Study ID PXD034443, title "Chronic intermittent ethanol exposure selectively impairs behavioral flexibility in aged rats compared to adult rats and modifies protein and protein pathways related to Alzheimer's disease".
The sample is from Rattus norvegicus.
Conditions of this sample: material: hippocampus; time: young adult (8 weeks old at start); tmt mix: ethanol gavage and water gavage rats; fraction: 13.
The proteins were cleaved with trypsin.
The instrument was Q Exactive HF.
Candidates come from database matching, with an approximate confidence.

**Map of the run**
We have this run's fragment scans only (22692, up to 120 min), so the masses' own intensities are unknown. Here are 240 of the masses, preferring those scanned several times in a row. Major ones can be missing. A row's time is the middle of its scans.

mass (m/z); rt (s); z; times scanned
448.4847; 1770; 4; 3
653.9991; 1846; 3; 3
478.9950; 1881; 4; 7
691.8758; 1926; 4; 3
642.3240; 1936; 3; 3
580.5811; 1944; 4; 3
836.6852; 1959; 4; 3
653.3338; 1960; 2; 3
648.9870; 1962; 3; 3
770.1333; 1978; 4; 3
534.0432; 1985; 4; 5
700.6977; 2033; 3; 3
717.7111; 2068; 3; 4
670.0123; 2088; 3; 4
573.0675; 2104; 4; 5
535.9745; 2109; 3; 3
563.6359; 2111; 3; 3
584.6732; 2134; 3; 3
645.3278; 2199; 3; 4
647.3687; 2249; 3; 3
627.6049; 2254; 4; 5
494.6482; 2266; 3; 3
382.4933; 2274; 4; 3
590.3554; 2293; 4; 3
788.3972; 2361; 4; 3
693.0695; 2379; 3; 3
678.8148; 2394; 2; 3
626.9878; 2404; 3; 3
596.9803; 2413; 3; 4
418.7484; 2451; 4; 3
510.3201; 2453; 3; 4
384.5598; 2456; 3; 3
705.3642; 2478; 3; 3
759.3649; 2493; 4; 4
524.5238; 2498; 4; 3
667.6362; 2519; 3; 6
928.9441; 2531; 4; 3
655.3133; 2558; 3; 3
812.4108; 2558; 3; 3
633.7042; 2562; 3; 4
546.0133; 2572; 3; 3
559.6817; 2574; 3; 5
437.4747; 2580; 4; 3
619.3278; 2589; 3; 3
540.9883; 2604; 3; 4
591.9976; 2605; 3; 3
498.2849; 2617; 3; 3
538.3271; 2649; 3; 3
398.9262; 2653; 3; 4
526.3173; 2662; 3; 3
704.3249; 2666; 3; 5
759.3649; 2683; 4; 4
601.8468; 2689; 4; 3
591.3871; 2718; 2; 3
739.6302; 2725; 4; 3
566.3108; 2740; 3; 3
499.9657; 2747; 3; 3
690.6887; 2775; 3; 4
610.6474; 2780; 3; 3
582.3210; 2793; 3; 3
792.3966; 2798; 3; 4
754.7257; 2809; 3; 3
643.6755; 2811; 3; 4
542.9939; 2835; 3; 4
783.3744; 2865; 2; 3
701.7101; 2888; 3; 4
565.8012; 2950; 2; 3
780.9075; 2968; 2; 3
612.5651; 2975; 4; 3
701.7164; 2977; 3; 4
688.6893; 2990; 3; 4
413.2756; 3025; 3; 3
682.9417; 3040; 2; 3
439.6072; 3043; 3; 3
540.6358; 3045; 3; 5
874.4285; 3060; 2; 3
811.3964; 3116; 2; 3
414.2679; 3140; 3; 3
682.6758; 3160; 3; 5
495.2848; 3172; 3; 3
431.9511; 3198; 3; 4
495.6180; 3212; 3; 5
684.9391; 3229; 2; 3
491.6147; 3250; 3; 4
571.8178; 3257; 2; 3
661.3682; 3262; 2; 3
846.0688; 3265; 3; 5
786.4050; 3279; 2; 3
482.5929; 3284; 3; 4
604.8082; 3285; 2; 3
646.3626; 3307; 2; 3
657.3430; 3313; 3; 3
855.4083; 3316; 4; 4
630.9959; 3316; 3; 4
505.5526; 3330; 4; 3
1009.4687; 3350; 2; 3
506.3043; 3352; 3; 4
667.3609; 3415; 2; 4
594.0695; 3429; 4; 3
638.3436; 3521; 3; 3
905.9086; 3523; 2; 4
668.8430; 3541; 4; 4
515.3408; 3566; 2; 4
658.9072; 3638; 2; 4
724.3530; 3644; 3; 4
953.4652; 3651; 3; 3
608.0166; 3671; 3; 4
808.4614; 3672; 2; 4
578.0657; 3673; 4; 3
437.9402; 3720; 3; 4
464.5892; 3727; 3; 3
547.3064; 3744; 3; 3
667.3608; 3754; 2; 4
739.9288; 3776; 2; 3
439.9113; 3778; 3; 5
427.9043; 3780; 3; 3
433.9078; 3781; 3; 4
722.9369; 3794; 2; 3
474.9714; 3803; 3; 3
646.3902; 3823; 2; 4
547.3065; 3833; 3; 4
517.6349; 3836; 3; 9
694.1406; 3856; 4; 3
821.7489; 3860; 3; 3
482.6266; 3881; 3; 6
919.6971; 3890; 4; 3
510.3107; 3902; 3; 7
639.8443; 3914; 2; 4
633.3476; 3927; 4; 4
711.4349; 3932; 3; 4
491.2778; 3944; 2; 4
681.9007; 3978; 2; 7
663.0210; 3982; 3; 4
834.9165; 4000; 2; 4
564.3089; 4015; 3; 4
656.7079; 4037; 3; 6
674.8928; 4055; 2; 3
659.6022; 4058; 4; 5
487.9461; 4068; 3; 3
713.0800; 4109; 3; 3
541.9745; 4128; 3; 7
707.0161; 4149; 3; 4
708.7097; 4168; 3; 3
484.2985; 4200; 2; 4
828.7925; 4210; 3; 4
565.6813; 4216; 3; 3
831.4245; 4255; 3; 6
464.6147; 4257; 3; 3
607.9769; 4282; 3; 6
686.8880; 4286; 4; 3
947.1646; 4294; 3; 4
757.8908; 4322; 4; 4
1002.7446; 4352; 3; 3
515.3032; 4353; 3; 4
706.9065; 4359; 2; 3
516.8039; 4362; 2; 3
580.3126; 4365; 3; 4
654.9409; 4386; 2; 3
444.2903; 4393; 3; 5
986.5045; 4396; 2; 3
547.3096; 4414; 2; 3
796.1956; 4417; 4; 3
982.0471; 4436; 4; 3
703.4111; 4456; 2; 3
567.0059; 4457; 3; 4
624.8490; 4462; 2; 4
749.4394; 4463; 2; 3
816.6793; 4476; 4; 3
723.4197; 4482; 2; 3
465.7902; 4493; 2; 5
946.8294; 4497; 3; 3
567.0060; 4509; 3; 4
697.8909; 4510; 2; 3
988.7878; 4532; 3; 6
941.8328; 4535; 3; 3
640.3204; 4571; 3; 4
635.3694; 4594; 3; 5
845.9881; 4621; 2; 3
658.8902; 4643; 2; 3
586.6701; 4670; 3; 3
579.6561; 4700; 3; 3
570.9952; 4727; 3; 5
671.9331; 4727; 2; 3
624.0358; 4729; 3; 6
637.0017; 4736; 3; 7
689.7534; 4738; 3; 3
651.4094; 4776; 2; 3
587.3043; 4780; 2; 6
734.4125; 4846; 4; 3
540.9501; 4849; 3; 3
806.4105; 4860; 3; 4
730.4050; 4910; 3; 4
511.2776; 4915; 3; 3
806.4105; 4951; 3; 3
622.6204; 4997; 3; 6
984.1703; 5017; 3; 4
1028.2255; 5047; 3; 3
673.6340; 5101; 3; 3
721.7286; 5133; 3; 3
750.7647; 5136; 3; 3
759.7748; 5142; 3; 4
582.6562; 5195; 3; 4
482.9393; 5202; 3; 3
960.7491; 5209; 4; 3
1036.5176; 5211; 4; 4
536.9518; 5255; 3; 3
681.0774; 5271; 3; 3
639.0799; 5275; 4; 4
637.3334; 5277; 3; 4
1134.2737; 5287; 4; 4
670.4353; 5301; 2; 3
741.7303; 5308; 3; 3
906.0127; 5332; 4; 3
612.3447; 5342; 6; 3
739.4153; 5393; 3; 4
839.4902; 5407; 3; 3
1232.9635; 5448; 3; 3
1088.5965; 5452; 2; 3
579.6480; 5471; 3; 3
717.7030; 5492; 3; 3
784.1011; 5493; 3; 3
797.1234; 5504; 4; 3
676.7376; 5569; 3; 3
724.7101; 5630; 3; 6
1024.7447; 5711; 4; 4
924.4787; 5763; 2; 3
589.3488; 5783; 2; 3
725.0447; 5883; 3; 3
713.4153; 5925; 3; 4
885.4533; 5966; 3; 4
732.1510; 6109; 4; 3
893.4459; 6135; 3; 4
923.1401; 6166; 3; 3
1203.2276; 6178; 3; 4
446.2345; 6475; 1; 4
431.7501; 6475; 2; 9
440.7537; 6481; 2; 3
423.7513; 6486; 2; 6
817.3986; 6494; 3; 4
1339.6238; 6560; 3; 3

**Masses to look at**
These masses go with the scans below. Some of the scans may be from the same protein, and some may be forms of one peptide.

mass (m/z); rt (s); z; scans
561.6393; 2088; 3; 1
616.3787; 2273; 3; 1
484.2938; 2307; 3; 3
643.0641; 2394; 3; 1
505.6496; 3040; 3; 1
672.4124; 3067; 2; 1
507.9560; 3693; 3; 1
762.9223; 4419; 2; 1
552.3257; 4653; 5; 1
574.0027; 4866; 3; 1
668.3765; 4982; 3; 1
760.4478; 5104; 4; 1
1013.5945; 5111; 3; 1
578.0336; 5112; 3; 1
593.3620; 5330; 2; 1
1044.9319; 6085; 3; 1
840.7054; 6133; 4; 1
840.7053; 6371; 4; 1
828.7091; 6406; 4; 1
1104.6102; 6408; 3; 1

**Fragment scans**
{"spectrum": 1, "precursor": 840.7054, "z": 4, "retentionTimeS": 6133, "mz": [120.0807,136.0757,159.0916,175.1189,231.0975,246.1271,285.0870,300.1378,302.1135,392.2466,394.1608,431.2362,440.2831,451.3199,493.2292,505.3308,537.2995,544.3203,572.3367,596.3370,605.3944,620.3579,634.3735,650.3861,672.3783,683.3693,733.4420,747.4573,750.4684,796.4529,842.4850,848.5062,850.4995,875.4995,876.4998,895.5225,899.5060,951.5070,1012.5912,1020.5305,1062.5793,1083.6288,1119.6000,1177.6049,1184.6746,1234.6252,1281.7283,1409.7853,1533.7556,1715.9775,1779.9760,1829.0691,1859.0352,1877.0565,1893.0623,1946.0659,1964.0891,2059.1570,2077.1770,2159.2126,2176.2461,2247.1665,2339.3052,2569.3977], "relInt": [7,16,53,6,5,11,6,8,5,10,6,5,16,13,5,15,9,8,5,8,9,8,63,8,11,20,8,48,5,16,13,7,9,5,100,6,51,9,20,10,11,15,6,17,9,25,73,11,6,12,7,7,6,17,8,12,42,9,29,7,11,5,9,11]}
Assignments: 451.3199: y1, 605.3944: y3, 1779.9760: y13, 1893.0623: y14, 392.2466: b1, 505.3308: b2, 620.3579: b3, 733.4420: b4, 951.5070: b5, 1715.9775: y13-CH4SO, 1829.0691: y14-CH4SO, 1020.5305: b6-H2O, 1119.6000: b7-H2O, 120.0807: imm(F), 159.0916: imm(W)
What it could be:
1. [TMTpro]-SIDIW[Dioxidation]SVGC[Carbamidomethyl]ILAEM[Oxidation]LSNRPIFPGK[TMTpro] (0.35)

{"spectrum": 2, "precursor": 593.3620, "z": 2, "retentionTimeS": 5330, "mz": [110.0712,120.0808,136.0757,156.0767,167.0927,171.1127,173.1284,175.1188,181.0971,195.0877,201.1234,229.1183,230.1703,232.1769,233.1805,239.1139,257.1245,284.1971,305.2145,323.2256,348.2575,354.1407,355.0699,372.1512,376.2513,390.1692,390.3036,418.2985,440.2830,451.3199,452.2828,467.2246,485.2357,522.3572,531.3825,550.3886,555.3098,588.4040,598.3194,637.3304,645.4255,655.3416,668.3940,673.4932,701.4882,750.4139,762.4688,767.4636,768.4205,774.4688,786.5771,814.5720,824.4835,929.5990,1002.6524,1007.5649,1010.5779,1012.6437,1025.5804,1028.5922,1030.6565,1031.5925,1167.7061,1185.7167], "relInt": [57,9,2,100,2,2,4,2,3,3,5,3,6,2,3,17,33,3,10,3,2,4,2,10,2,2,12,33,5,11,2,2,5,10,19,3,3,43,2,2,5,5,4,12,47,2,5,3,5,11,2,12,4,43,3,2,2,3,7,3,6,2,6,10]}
Assignments: 156.0767: y1, 257.1245: y2, 372.1512: y3, 485.2357: y4, 598.3194: y5, 655.3416: y6, 768.4205: y7, 418.2985: b1, 531.3825: b2, 588.4040: b3, 701.4882: b4, 814.5720: b5, 929.5990: b6, 239.1139: y2-H2O, 354.1407: y3-H2O, 467.2246: y4-H2O, 637.3304: y6-H2O, 750.4139: y7-H2O, 1012.6437: b7-H2O, 390.3036: a1, 673.4932: a4, 786.5771: a5, 1185.7167: p, 171.1127: internal-LG, 201.1234: internal-LD-CO, 229.1183: internal-LD, 284.1971: internal-LGL, 110.0712: imm(H), 305.2145: whole tag
What it could be:
1. [TMTpro]-ILGLLDTH (0.99)

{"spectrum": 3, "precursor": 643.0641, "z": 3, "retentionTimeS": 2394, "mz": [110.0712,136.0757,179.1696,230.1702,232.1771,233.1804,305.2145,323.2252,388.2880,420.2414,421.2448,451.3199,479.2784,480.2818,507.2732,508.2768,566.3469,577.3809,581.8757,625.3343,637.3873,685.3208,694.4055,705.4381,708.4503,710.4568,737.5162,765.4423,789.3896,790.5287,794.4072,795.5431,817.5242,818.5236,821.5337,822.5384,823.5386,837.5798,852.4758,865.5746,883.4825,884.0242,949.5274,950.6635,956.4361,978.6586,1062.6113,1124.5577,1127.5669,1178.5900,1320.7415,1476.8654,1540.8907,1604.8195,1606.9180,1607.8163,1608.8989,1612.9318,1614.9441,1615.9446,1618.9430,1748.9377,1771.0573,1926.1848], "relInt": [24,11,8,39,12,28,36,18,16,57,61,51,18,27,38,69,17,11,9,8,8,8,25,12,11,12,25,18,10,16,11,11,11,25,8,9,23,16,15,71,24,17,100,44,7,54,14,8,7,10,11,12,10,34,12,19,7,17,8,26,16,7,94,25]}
Assignments: 451.3199: y1, 566.3469: y2, 637.3873: y3, 694.4055: y4, 765.4423: y5, 852.4758: y6, 949.5274: y7, 1062.6113: y8, 737.5162: b1, 865.5746: b2, 978.6586: b3, 581.8757: b5++, 1476.8654: b9, 837.5798: a2, 950.6635: a3, 305.2145: whole tag
What it could be:
1. [TMTpro]-K[TMTpro]QLPSAGADK[TMTpro] (0.99)

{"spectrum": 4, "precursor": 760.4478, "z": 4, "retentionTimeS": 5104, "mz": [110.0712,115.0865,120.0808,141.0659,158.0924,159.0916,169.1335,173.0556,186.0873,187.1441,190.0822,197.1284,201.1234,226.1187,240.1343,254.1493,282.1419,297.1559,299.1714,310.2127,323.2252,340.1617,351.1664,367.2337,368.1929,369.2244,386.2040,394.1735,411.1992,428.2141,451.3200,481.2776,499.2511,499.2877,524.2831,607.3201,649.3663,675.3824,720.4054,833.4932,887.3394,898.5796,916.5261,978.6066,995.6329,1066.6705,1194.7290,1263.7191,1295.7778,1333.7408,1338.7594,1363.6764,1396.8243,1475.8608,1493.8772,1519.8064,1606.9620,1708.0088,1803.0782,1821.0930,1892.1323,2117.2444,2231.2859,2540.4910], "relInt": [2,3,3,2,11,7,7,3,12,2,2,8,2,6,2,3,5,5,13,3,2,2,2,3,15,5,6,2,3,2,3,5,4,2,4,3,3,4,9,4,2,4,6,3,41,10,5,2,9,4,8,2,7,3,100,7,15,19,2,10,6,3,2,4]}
Assignments: 369.2244: y3, 898.5796: y5, 995.6329: y6, 1066.6705: y7, 1194.7290: y8, 1295.7778: y9, 1396.8243: y10, 1493.8772: y11, 1606.9620: y12, 1708.0088: y13, 1821.0930: y14, 1892.1323: y15, 2117.2444: y17, 2231.2859: y19, 2540.4910: y22, 186.0873: b2, 299.1714: b3, 386.2040: b4, 499.2877: b5, 978.6066: y6-NH3, 1475.8608: y11-H2O, 1803.0782: y14-H2O, 282.1419: b3-NH3, 368.1929: b4-H2O, 481.2776: b5-H2O, 158.0924: a2, 169.1335: internal-PV-CO, 197.1284: internal-PV, 201.1234: internal-IS, 226.1187: internal-PQ, 297.1559: internal-PQA, 310.2127: internal-LPV, 340.1617: internal-GGPQ, 367.2337: internal-PVIG, 428.2141: internal-PTTQ, 499.2511: internal-PTTQA
What it could be:
1. NAISLPVIGGPQALTLPTTQAPPK[TMTpro]PPR (0.99)

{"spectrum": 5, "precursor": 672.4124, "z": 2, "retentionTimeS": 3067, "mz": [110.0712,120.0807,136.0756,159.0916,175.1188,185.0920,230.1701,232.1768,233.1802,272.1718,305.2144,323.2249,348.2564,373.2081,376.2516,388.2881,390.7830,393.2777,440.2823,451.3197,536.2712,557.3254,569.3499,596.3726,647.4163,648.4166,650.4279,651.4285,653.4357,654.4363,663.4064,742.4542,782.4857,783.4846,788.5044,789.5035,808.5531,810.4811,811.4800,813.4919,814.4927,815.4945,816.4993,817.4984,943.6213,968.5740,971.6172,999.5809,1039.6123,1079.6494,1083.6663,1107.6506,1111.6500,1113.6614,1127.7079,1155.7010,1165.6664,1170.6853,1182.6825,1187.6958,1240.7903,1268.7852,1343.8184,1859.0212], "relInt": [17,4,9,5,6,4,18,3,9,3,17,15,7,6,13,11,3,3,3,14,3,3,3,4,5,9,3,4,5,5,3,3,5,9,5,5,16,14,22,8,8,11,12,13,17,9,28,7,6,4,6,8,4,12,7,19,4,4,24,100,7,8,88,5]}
Assignments: 373.2081: y4, 536.2712: y5, 968.5740: y6, 376.2516: b1, 808.5531: b2, 971.6172: b3, 1155.7010: b5, 1268.7852: b6, 569.3499: b5-H2O++, 348.2564: a1, 943.6213: a3, 1127.7079: a5, 1240.7903: a6, 663.4064: p-H2O++, 1343.8184: p, 136.0756: imm(Y), 305.2144: whole tag
What it could be:
1. [TMTpro]-AK[TMTpro]YPSLG (0.95)

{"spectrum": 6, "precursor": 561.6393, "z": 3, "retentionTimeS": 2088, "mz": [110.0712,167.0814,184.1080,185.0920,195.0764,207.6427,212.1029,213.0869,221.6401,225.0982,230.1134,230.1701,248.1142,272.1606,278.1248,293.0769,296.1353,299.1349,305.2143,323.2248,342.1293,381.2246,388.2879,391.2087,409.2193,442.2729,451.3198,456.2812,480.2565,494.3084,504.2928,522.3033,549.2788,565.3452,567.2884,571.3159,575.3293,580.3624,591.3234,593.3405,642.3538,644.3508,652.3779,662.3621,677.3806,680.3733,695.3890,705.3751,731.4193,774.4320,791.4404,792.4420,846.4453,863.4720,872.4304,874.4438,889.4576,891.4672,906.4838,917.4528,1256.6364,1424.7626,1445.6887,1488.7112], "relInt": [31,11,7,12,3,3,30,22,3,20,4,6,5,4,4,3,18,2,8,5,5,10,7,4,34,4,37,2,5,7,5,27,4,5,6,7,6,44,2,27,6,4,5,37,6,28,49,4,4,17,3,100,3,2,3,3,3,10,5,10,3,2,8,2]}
Assignments: none
What it could be: no peptide assigned

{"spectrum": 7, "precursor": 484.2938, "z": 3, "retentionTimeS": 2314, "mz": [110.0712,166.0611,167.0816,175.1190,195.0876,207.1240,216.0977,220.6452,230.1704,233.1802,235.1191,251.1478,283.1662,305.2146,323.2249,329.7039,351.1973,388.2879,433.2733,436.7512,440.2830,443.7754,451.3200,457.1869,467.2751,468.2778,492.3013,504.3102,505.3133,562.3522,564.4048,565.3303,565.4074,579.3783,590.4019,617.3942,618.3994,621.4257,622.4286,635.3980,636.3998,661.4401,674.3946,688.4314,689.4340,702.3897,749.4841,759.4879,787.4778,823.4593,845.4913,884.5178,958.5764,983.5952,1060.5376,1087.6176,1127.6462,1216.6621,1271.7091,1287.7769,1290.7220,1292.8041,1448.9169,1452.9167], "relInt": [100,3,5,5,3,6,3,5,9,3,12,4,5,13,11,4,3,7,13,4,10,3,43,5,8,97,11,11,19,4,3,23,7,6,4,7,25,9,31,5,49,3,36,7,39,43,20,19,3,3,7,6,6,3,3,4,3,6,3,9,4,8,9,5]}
Assignments: 451.3200: y1, 579.3783: y2, 636.3998: y3, 749.4841: y4, 443.7754: y5++, 983.5952: y6, 492.3013: y6++, 468.2778: b1, 565.3303: b2, 702.3897: b3, 436.7512: b5++, 562.3522: y2-NH3, 440.2830: a1, 674.3946: a3, 207.1240: internal-PH-CO, 235.1191: internal-PH, 251.1478: internal-HL, 110.0712: imm(H), 305.2146: whole tag
What it could be:
1. [TMTpro]-YPHLGQK[TMTpro] (0.99)

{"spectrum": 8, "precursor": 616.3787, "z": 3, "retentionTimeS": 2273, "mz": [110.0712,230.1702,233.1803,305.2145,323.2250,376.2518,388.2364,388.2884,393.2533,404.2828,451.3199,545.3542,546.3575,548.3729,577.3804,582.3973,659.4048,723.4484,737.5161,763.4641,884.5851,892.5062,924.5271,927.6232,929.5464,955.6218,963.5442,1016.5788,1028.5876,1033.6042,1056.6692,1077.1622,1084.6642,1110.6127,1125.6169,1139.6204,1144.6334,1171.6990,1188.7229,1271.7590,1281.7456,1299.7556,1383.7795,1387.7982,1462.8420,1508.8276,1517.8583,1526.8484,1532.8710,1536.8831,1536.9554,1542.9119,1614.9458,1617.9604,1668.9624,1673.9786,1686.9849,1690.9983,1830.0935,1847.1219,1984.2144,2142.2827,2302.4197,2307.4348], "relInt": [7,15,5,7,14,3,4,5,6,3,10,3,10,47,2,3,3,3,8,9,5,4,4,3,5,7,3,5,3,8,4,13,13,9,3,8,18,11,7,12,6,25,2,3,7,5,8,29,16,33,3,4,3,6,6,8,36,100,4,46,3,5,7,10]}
Assignments: 451.3199: y1, 548.3729: y2, 763.4641: y4, 892.5062: y5, 963.5442: y6, 1110.6127: y7, 737.5161: b1, 884.5851: b2, 955.6218: b3, 1084.6642: b4, 1171.6990: b5, 1299.7556: b6, 659.4048: y3-NH3, 1281.7456: b6-H2O, 927.6232: a3, 1056.6692: a4, 1271.7590: a6, 1847.1219: p, 305.2145: whole tag
What it could be:
1. [TMTpro]-K[TMTpro]FAESQPK[TMTpro] (0.99)

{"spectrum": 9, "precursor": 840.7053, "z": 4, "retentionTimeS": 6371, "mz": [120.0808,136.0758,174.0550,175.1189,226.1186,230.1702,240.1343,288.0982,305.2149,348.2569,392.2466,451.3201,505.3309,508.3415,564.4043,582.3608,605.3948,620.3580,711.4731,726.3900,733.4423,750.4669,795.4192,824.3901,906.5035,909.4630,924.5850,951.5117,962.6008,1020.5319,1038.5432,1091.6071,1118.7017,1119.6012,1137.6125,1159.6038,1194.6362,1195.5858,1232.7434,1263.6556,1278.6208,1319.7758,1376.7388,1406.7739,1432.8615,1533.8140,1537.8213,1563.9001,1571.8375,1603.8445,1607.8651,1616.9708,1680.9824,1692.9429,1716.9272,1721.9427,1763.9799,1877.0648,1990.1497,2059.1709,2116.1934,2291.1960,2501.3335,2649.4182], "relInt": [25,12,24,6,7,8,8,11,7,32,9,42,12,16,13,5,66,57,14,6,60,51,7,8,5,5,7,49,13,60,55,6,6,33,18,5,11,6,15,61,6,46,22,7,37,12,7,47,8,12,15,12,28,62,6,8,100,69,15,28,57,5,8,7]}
Assignments: 451.3201: y1, 508.3415: y2, 605.3948: y3, 962.6008: y6, 1118.7017: y7, 1232.7434: y8, 1319.7758: y9, 1432.8615: y10, 392.2466: b1, 505.3309: b2, 620.3580: b3, 733.4423: b4, 951.5117: b5, 1038.5432: b6, 1137.6125: b7, 1194.6362: b8, 1020.5319: b6-H2O, 1119.6012: b7-H2O, 120.0808: imm(F), 305.2149: whole tag
What it could be:
1. [TMTpro]-SIDIW[Dioxidation]SVGC[Carbamidomethyl]ILAEM[Oxidation]LSNRPIFPGK[TMTpro] (0.90)

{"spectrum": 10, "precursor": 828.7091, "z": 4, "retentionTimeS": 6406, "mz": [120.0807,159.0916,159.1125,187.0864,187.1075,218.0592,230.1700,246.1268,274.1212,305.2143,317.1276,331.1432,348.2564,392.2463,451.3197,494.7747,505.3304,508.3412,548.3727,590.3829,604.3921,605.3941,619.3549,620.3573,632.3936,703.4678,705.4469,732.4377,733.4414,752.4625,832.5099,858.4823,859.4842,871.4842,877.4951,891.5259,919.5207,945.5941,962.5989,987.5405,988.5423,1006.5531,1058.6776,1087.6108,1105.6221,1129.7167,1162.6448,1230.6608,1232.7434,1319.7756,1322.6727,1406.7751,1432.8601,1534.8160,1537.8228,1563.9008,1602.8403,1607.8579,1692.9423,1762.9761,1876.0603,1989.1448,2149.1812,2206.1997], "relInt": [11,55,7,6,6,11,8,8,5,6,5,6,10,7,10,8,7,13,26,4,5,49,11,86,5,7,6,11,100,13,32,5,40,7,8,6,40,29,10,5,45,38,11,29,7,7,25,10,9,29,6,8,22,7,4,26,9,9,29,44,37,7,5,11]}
Compared with scan 9, the neutral mass is about 47.98 Da lighter. Shared peaks include scan 9's b4, y1, y2, y3, y6, y8, y9 and y10.
Assignments: 451.3197: y1, 508.3412: y2, 605.3941: y3, 752.4625: y4, 962.5989: y6, 1232.7434: y8, 1319.7756: y9, 1432.8601: y10, 1563.9008: y11, 1692.9423: y12, 392.2463: b1, 505.3304: b2, 620.3573: b3, 733.4414: b4, 919.5207: b5, 1006.5531: b6, 1105.6221: b7, 1162.6448: b8, 1322.6727: b9, 988.5423: b6-H2O, 1087.6108: b7-H2O, 705.4469: a4, 891.5259: a5, 159.1125: internal-SV-CO, 187.1075: internal-SV, 218.0592: internal-GC[Carbamidomethyl], 274.1212: internal-WS, 317.1276: internal-VGC[Carbamidomethyl], 331.1432: internal-GC[Carbamidomethyl]I, 120.0807: imm(F), 159.0916: imm(W), 305.2143: whole tag
What it could be:
1. [TMTpro]-SIDIWSVGC[Carbamidomethyl]ILAEMLSNRPIFPGK[TMTpro] (0.99)

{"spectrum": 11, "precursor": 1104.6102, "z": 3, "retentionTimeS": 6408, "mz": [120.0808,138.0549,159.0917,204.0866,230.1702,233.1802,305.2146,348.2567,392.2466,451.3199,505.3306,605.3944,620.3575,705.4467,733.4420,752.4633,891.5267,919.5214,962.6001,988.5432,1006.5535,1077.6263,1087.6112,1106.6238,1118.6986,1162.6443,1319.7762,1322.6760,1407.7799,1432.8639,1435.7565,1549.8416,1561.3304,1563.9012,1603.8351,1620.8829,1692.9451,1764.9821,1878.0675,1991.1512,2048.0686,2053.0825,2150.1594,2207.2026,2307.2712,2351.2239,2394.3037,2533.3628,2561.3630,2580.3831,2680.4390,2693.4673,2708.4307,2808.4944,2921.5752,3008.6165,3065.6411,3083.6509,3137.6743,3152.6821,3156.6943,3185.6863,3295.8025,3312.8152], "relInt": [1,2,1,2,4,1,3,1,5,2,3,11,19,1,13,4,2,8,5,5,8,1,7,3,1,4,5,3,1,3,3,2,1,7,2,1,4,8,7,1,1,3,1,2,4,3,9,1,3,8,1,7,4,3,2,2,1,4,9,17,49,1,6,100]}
Same neutral mass as scan 10, at another charge and at about the same time. The peaks in common include that scan's y1, y3, y4, y6, y9, y10, y11 and y12.
Assignments: 451.3199: y1, 605.3944: y3, 752.4633: y4, 962.6001: y6, 1118.6986: y7, 1319.7762: y9, 1432.8639: y10, 1563.9012: y11, 1692.9451: y12, 2207.2026: y17, 392.2466: b1, 505.3306: b2, 620.3575: b3, 733.4420: b4, 919.5214: b5, 1006.5535: b6, 1162.6443: b8, 1322.6760: b9, 1435.7565: b10, 2561.3630: y20-H2O, 988.5432: b6-H2O, 1087.6112: b7-H2O, 705.4467: a4, 891.5267: a5, 120.0808: imm(F), 159.0917: imm(W), 305.2146: whole tag
What it could be:
1. [TMTpro]-SIDIWSVGC[Carbamidomethyl]ILAEMLSNRPIFPGK[TMTpro] (0.99)

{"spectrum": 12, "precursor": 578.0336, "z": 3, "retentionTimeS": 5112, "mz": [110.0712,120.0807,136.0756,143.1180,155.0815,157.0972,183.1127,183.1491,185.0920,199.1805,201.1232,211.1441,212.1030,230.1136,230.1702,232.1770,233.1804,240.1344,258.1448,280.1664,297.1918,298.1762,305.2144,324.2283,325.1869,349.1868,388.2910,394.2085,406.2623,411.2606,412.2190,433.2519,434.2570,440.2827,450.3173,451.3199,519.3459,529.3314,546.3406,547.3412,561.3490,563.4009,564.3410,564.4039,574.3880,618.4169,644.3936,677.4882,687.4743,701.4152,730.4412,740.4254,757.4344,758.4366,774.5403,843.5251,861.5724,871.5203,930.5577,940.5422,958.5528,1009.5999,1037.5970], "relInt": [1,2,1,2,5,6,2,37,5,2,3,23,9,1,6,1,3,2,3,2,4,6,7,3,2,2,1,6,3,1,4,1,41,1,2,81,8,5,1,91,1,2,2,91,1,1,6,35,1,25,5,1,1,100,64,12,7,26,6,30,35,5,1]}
Assignments: 451.3199: y1, 564.4039: y2, 677.4882: y3, 774.5403: y4, 861.5724: y5, 434.2570: b1, 547.3412: b2, 644.3936: b3, 701.4152: b4, 758.4366: b5, 871.5203: b6, 958.5528: b7, 529.3314: b2-H2O, 740.4254: b5-H2O, 940.5422: b7-H2O, 1037.5970: b8-H2O, 406.2623: a1, 519.3459: a2, 730.4412: a5, 843.5251: a6, 930.5577: a7, 155.0815: internal-PG, 157.0972: internal-SP-CO, 183.1127: internal-LS-H2O, 183.1491: internal-LP-CO, 185.0920: internal-SP, 201.1232: internal-LS, 211.1441: internal-LP, 212.1030: internal-PGG, 240.1344: internal-GLS-H2O, 258.1448: internal-GLS, 280.1664: internal-LSP-H2O, 298.1762: internal-LSP, 324.2283: internal-PLL, 325.1869: internal-LPGG, 411.2606: internal-LSPL, 412.2190: internal-PGGLS, 305.2144: whole tag
What it could be:
1. [TMTpro]-ELPGGLSPLLK[TMTpro] (0.99)

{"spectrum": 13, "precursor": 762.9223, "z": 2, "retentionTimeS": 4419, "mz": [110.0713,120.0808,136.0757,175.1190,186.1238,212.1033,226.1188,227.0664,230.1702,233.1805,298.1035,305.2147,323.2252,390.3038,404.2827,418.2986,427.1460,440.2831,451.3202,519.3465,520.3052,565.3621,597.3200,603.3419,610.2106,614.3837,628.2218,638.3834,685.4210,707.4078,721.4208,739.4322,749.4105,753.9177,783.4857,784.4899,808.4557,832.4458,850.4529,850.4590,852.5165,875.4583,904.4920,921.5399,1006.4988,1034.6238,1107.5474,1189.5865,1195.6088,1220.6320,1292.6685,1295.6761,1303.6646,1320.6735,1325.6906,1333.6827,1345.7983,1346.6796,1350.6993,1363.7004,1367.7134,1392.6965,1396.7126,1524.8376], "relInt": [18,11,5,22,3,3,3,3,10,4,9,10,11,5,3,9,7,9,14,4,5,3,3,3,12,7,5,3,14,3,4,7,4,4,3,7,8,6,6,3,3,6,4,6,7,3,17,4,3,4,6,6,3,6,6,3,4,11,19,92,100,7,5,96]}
Assignments: 175.1190: y1, 875.4583: y8, 1006.4988: y9, 1107.5474: y10, 418.2986: b1, 519.3465: b2, 707.4078: b4, 808.4557: b5, 921.5399: b6, 1034.6238: b7, 390.3038: a1, 753.9177: p-H2O++, 1524.8376: p, 305.2147: whole tag
What it could be:
1. [TMTpro]-LTMGTLLNSDR (0.99)

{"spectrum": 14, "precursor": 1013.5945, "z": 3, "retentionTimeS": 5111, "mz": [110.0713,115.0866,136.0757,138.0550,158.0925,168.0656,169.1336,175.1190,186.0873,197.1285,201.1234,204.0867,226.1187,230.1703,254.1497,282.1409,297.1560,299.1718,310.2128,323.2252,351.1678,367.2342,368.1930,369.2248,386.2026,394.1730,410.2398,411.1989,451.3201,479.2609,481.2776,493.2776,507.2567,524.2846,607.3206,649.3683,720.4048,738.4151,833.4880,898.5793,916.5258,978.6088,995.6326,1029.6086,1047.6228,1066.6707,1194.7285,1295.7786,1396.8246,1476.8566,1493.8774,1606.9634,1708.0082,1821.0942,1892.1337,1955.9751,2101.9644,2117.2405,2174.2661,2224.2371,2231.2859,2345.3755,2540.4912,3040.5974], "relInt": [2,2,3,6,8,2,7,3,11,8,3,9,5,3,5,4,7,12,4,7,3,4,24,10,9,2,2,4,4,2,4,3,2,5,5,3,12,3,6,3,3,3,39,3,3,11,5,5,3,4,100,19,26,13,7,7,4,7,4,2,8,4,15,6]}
Same neutral mass as scan 4, at another charge and at about the same time. Recurring here: that scan's y11, y12, y13, y14, y15, y17, y19 and y22.
Assignments: 175.1190: y1, 369.2248: y3, 898.5793: y5, 995.6326: y6, 1066.6707: y7, 1194.7285: y8, 1295.7786: y9, 1396.8246: y10, 1493.8774: y11, 1606.9634: y12, 1708.0082: y13, 1821.0942: y14, 1892.1337: y15, 2117.2405: y17, 2174.2661: y18, 2231.2859: y19, 2540.4912: y22, 186.0873: b2, 299.1718: b3, 386.2026: b4, 978.6088: y6-NH3, 1476.8566: y11-NH3, 368.1930: b4-H2O, 481.2776: b5-H2O, 158.0925: a2, 169.1336: internal-PV-CO, 197.1285: internal-PV, 201.1234: internal-IS, 226.1187: internal-PQ, 297.1560: internal-PQA, 310.2128: internal-LPV, 367.2342: internal-PVIG, 410.2398: internal-PQAL
What it could be:
1. NAISLPVIGGPQALTLPTTQAPPK[TMTpro]PPR (0.99)

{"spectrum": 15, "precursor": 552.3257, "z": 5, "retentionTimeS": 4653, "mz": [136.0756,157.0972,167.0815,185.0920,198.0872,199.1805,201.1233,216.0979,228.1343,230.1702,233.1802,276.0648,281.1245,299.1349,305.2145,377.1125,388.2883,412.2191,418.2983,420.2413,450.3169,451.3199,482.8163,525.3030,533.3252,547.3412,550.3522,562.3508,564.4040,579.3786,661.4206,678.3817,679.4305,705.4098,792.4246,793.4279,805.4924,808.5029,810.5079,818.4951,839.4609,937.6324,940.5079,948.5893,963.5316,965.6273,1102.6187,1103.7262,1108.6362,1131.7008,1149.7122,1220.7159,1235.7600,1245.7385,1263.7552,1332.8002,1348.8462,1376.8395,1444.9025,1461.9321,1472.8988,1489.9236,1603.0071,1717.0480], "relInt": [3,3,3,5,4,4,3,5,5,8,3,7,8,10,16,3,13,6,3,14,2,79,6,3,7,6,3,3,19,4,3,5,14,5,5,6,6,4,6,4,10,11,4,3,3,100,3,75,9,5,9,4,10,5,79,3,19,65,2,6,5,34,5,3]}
Assignments: 451.3199: y1, 564.4040: y2, 679.4305: y3, 839.4609: y4, 940.5079: y5, 420.2413: b1, 533.3252: b2, 965.6273: b3, 1149.7122: b5, 1263.7552: b6, 1376.8395: b7, 1489.9236: b8, 1603.0071: b9, 1717.0480: b10, 661.4206: y3-H2O, 1131.7008: b5-H2O, 1245.7385: b6-H2O, 1472.8988: b8-NH3, 937.6324: a3, 1235.7600: a6, 1348.8462: a7, 1461.9321: a8, 157.0972: internal-PS-CO, 167.0815: internal-PS-H2O, 185.0920: internal-PS, 198.0872: internal-NT-H2O, 216.0979: internal-NT, 228.1343: internal-NL, 276.0648: internal-C[Carbamidomethyl]D, 281.1245: internal-PSN-H2O, 299.1349: internal-PSN, 377.1125: internal-TC[Carbamidomethyl]D, 412.2191: internal-PSNL, 525.3030: internal-PSNLL, 305.2145: whole tag
What it could be:
1. [TMTpro]-DLK[TMTpro]PSNLLLNTTC[Carbamidomethyl]DLK[TMTpro] (0.50)
2. [TMTpro]-DLK[TMTpro]PSNLLINTTC[Carbamidomethyl]DLK[TMTpro] (0.50)
Mass alone cannot separate the I and L versions.

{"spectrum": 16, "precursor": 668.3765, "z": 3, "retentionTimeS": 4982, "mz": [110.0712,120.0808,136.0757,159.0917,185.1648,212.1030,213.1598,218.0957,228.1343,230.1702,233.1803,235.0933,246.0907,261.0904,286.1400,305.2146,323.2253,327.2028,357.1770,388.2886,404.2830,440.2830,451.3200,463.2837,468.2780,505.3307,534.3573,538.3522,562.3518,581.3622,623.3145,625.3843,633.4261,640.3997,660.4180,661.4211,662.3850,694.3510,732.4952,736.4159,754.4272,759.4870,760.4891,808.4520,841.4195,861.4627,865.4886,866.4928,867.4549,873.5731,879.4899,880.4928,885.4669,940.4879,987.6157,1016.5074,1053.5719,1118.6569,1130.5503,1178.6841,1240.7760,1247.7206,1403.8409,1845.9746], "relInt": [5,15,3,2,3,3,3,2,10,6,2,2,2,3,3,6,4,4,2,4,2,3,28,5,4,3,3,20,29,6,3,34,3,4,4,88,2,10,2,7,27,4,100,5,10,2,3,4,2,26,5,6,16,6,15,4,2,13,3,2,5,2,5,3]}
Assignments: 451.3200: y1, 538.3522: y2, 625.3843: y3, 754.4272: y4, 885.4669: y5, 1016.5074: y6, 1130.5503: y7, 463.2837: b2, 562.3518: b3, 661.4211: b4, 760.4891: b5, 873.5731: b6, 987.6157: b7, 1118.6569: b8, 736.4159: y4-H2O, 867.4549: y5-H2O, 534.3573: a3, 633.4261: a4, 732.4952: a5, 185.1648: internal-VL-CO, 213.1598: internal-VL, 218.0957: internal-NM-CO, 228.1343: internal-LN, 246.0907: internal-NM, 261.0904: internal-ME, 327.2028: internal-VLN, 305.2146: whole tag
What it could be:
1. [TMTpro]-GTVVVLNMMESSK[TMTpro] (0.99)

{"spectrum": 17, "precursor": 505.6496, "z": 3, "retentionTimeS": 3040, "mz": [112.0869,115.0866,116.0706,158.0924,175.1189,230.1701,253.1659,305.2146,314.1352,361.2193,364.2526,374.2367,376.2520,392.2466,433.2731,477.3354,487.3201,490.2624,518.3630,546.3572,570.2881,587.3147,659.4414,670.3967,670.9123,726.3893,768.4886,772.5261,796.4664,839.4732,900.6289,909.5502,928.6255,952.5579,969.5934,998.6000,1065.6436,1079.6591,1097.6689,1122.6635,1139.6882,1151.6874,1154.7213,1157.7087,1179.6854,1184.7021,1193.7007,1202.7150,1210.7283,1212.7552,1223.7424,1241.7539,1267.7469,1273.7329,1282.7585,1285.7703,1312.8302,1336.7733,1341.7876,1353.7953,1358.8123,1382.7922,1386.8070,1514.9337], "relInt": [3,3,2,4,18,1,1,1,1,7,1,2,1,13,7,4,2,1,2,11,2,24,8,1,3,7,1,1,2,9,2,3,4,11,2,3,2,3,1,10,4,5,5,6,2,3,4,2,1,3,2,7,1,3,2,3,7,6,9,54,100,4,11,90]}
Assignments: 175.1189: y1, 361.2193: y3, 490.2624: y4, 587.3147: y5, 969.5934: y8, 1139.6882: y10, 376.2520: b1, 433.2731: b2, 546.3572: b3, 659.4414: b4, 772.5261: b5, 928.6255: b6, 1154.7213: b8, 1241.7539: b9, 670.9123: b10++, 158.0924: y1-NH3, 570.2881: y5-NH3, 726.3893: y6-NH3, 839.4732: y7-NH3, 952.5579: y8-NH3, 1065.6436: y9-NH3, 1122.6635: y10-NH3, 1223.7424: b9-H2O, 518.3630: a3, 900.6289: a6, 1514.9337: p, 314.1352: internal-PES, 112.0869: imm(R-NH3), 305.2146: whole tag
What it could be:
1. [TMTpro]-AGILLRPESVR (0.99)

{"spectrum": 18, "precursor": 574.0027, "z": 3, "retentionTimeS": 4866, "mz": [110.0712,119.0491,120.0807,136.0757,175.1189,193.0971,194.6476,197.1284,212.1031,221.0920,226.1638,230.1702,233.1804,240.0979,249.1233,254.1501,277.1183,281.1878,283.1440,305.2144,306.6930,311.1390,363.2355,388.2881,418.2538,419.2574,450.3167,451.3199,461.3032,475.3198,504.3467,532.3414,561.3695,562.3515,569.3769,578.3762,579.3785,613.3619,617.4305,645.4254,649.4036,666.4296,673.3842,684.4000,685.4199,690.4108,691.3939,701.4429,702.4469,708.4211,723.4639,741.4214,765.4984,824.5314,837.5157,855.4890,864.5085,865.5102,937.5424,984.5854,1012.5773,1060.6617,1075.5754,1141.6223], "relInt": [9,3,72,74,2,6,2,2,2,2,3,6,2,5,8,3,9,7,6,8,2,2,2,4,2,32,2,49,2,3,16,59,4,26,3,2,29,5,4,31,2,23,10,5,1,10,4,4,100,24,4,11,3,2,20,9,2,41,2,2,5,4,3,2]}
Assignments: 451.3199: y1, 226.1638: y1++, 579.3785: y2, 708.4211: y3, 855.4890: y4, 1075.5754: y6, 419.2574: b1, 532.3414: b2, 645.4254: b3, 702.4469: b4, 865.5102: b5, 1012.5773: b6, 1141.6223: b7, 561.3695: y2-H2O, 562.3515: y2-NH3, 690.4108: y3-H2O, 691.3939: y3-NH3, 685.4199: b4-NH3, 504.3467: a2, 617.4305: a3, 837.5157: a5, 984.5854: a6, 193.0971: internal-GY-CO, 221.0920: internal-GY, 249.1233: internal-FE-CO, 277.1183: internal-FE, 283.1440: internal-YF-CO, 311.1390: internal-YF, 120.0807: imm(F), 136.0757: imm(Y), 305.2144: whole tag
What it could be:
1. [TMTpro]-NIIGYFEQK[TMTpro] (0.99)
Likely interfering peptide: [TMTpro]-GPPGAGLTVPPALLR [z=3] - 175.1189: y1, 569.3769: y5, 613.3619: b4, 666.4296: y6, 684.4000: b5, 741.4214: b6, 765.4984: y7

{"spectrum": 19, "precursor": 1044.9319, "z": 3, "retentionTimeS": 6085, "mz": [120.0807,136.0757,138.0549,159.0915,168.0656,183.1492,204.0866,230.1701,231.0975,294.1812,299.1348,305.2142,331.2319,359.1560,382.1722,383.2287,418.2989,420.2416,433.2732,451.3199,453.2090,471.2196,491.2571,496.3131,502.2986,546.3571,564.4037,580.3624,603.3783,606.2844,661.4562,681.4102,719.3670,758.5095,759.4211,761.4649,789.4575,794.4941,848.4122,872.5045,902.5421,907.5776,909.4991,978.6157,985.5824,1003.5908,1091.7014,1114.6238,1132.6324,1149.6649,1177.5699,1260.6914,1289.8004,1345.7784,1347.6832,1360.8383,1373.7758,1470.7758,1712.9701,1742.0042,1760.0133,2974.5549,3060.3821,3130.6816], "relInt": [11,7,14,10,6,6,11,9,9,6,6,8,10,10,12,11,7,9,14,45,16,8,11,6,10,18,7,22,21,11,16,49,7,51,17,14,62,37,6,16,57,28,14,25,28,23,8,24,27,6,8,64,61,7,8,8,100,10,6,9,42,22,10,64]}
Assignments: 451.3199: y1, 580.3624: y2, 681.4102: y3, 794.4941: y4, 907.5776: y5, 978.6157: y6, 1091.7014: y7, 1289.8004: y9, 1360.8383: y10, 1760.0133: y15, 433.2732: b1, 546.3571: b2, 603.3783: b3, 789.4575: b4, 902.5421: b5, 1003.5908: b6, 1132.6324: b7, 1260.6914: b8, 1373.7758: b9, 1742.0042: y15-H2O, 985.5824: b6-H2O, 1114.6238: b7-H2O, 761.4649: a4, 1345.7784: a9, 231.0975: internal-TE, 299.1348: internal-PSGG, 359.1560: internal-TEQ, 383.2287: internal-APTL, 471.2196: internal-PSGGTA, 496.3131: internal-PTLAL, 159.0915: imm(W), 305.2142: whole tag
What it could be:
1. [TMTpro]-QIGWLTEQLPSGGTAPTLALLTEK[TMTpro] (0.99)

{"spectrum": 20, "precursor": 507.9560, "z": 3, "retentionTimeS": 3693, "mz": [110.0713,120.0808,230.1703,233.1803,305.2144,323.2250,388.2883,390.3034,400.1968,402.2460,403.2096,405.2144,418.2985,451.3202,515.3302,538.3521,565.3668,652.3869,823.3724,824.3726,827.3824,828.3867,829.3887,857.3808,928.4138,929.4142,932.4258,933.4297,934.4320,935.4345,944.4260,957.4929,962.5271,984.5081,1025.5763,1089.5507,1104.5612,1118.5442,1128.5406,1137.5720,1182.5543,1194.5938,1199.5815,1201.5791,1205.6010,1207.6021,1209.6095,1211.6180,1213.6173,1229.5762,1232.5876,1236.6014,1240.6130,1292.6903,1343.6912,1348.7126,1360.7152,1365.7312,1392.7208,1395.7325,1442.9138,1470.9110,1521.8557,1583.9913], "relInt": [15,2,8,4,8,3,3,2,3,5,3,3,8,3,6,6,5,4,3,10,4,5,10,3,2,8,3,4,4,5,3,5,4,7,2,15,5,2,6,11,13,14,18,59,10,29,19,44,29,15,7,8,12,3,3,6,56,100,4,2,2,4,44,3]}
Assignments: 451.3202: y1, 538.3521: y2, 957.4929: y6, 1104.5612: y7, 418.2985: b1, 565.3668: b2, 984.5081: b6, 390.3034: a1, 1521.8557: p, 120.0808: imm(F), 305.2144: whole tag
What it could be:
1. [TMTpro]-LFPNADSK[TMTpro] with a sodium ion in place of a proton (+21.982 Da) (unlocalised) (0.35)

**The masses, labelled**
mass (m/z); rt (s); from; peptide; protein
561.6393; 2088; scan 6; not assigned; -
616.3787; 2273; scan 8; [TMTpro]-K[TMTpro]FAESQPK[TMTpro]; Eef1g
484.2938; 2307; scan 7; [TMTpro]-YPHLGQK[TMTpro]; Arpp19
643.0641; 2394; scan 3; [TMTpro]-K[TMTpro]QLPSAGADK[TMTpro]; Ensa
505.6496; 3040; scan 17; [TMTpro]-AGILLRPESVR; Ckmt1
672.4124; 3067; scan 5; [TMTpro]-AK[TMTpro]YPSLG; Ensa
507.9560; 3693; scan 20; [TMTpro]-LFPNADSK[TMTpro], carrying a sodium ion in place of a proton (+21.982 Da) at an undetermined site (only a guess); Mapk1, if the peptide is right
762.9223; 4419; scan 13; [TMTpro]-LTMGTLLNSDR; Cacng3
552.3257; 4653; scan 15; [TMTpro]-DLK[TMTpro]PSNLLLNTTC[Carbamidomethyl]DLK[TMTpro] (I or L uncertain); Mapk1 (or a close relative)
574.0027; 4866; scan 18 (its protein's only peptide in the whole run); [TMTpro]-NIIGYFEQK[TMTpro]; Erp44 (rests on one peptide)
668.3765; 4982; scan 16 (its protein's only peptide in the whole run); [TMTpro]-GTVVVLNMMESSK[TMTpro]; Unc45a (rests on one peptide)
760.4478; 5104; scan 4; NAISLPVIGGPQALTLPTTQAPPK[TMTpro]PPR; Cdc42ep2
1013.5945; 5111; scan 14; NAISLPVIGGPQALTLPTTQAPPK[TMTpro]PPR; Cdc42ep2
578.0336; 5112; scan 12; [TMTpro]-ELPGGLSPLLK[TMTpro]; Cdc42ep2
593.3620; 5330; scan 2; [TMTpro]-ILGLLDTH; Eef1g
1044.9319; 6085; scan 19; [TMTpro]-QIGWLTEQLPSGGTAPTLALLTEK[TMTpro]; Snta1
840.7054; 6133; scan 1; [TMTpro]-SIDIW[Dioxidation]SVGC[Carbamidomethyl]ILAEM[Oxidation]LSNRPIFPGK[TMTpro] (only a guess); Mapk1 (or a close relative), if the peptide is right
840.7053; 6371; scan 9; [TMTpro]-SIDIW[Dioxidation]SVGC[Carbamidomethyl]ILAEM[Oxidation]LSNRPIFPGK[TMTpro]; Mapk1 (or a close relative)
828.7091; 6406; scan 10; [TMTpro]-SIDIWSVGC[Carbamidomethyl]ILAEMLSNRPIFPGK[TMTpro]; Mapk1 (or a close relative)
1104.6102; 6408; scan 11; [TMTpro]-SIDIWSVGC[Carbamidomethyl]ILAEMLSNRPIFPGK[TMTpro]; Mapk1 (or a close relative)

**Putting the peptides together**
- Scans 2 and 8: 2 peptides of Elongation factor 1-gamma (Eef1g, Q68FR6). These scans cover residues 138-145 and 220-227 of its 437 residues.
- Scans 3 and 5: 2 peptides of Alpha-endosulfine (Ensa, P60841). These scans cover residues 39-45 and 80-89 of its 121 residues.
- Scans 4, 12 and 14: 2 peptides of Cdc42 effector protein 2 (Cdc42ep2, Q5PQP4). These scans cover residues 95-132 of its 214 residues.
- Scans 9, 10, 11 and 15: 2 peptides of Mitogen-activated protein kinase 1 (Mapk1, P63086). These scans cover residues 147-162 and 206-229 of its 358 residues. Each could also come from a close relative. Scans 1 and 20 may belong here too.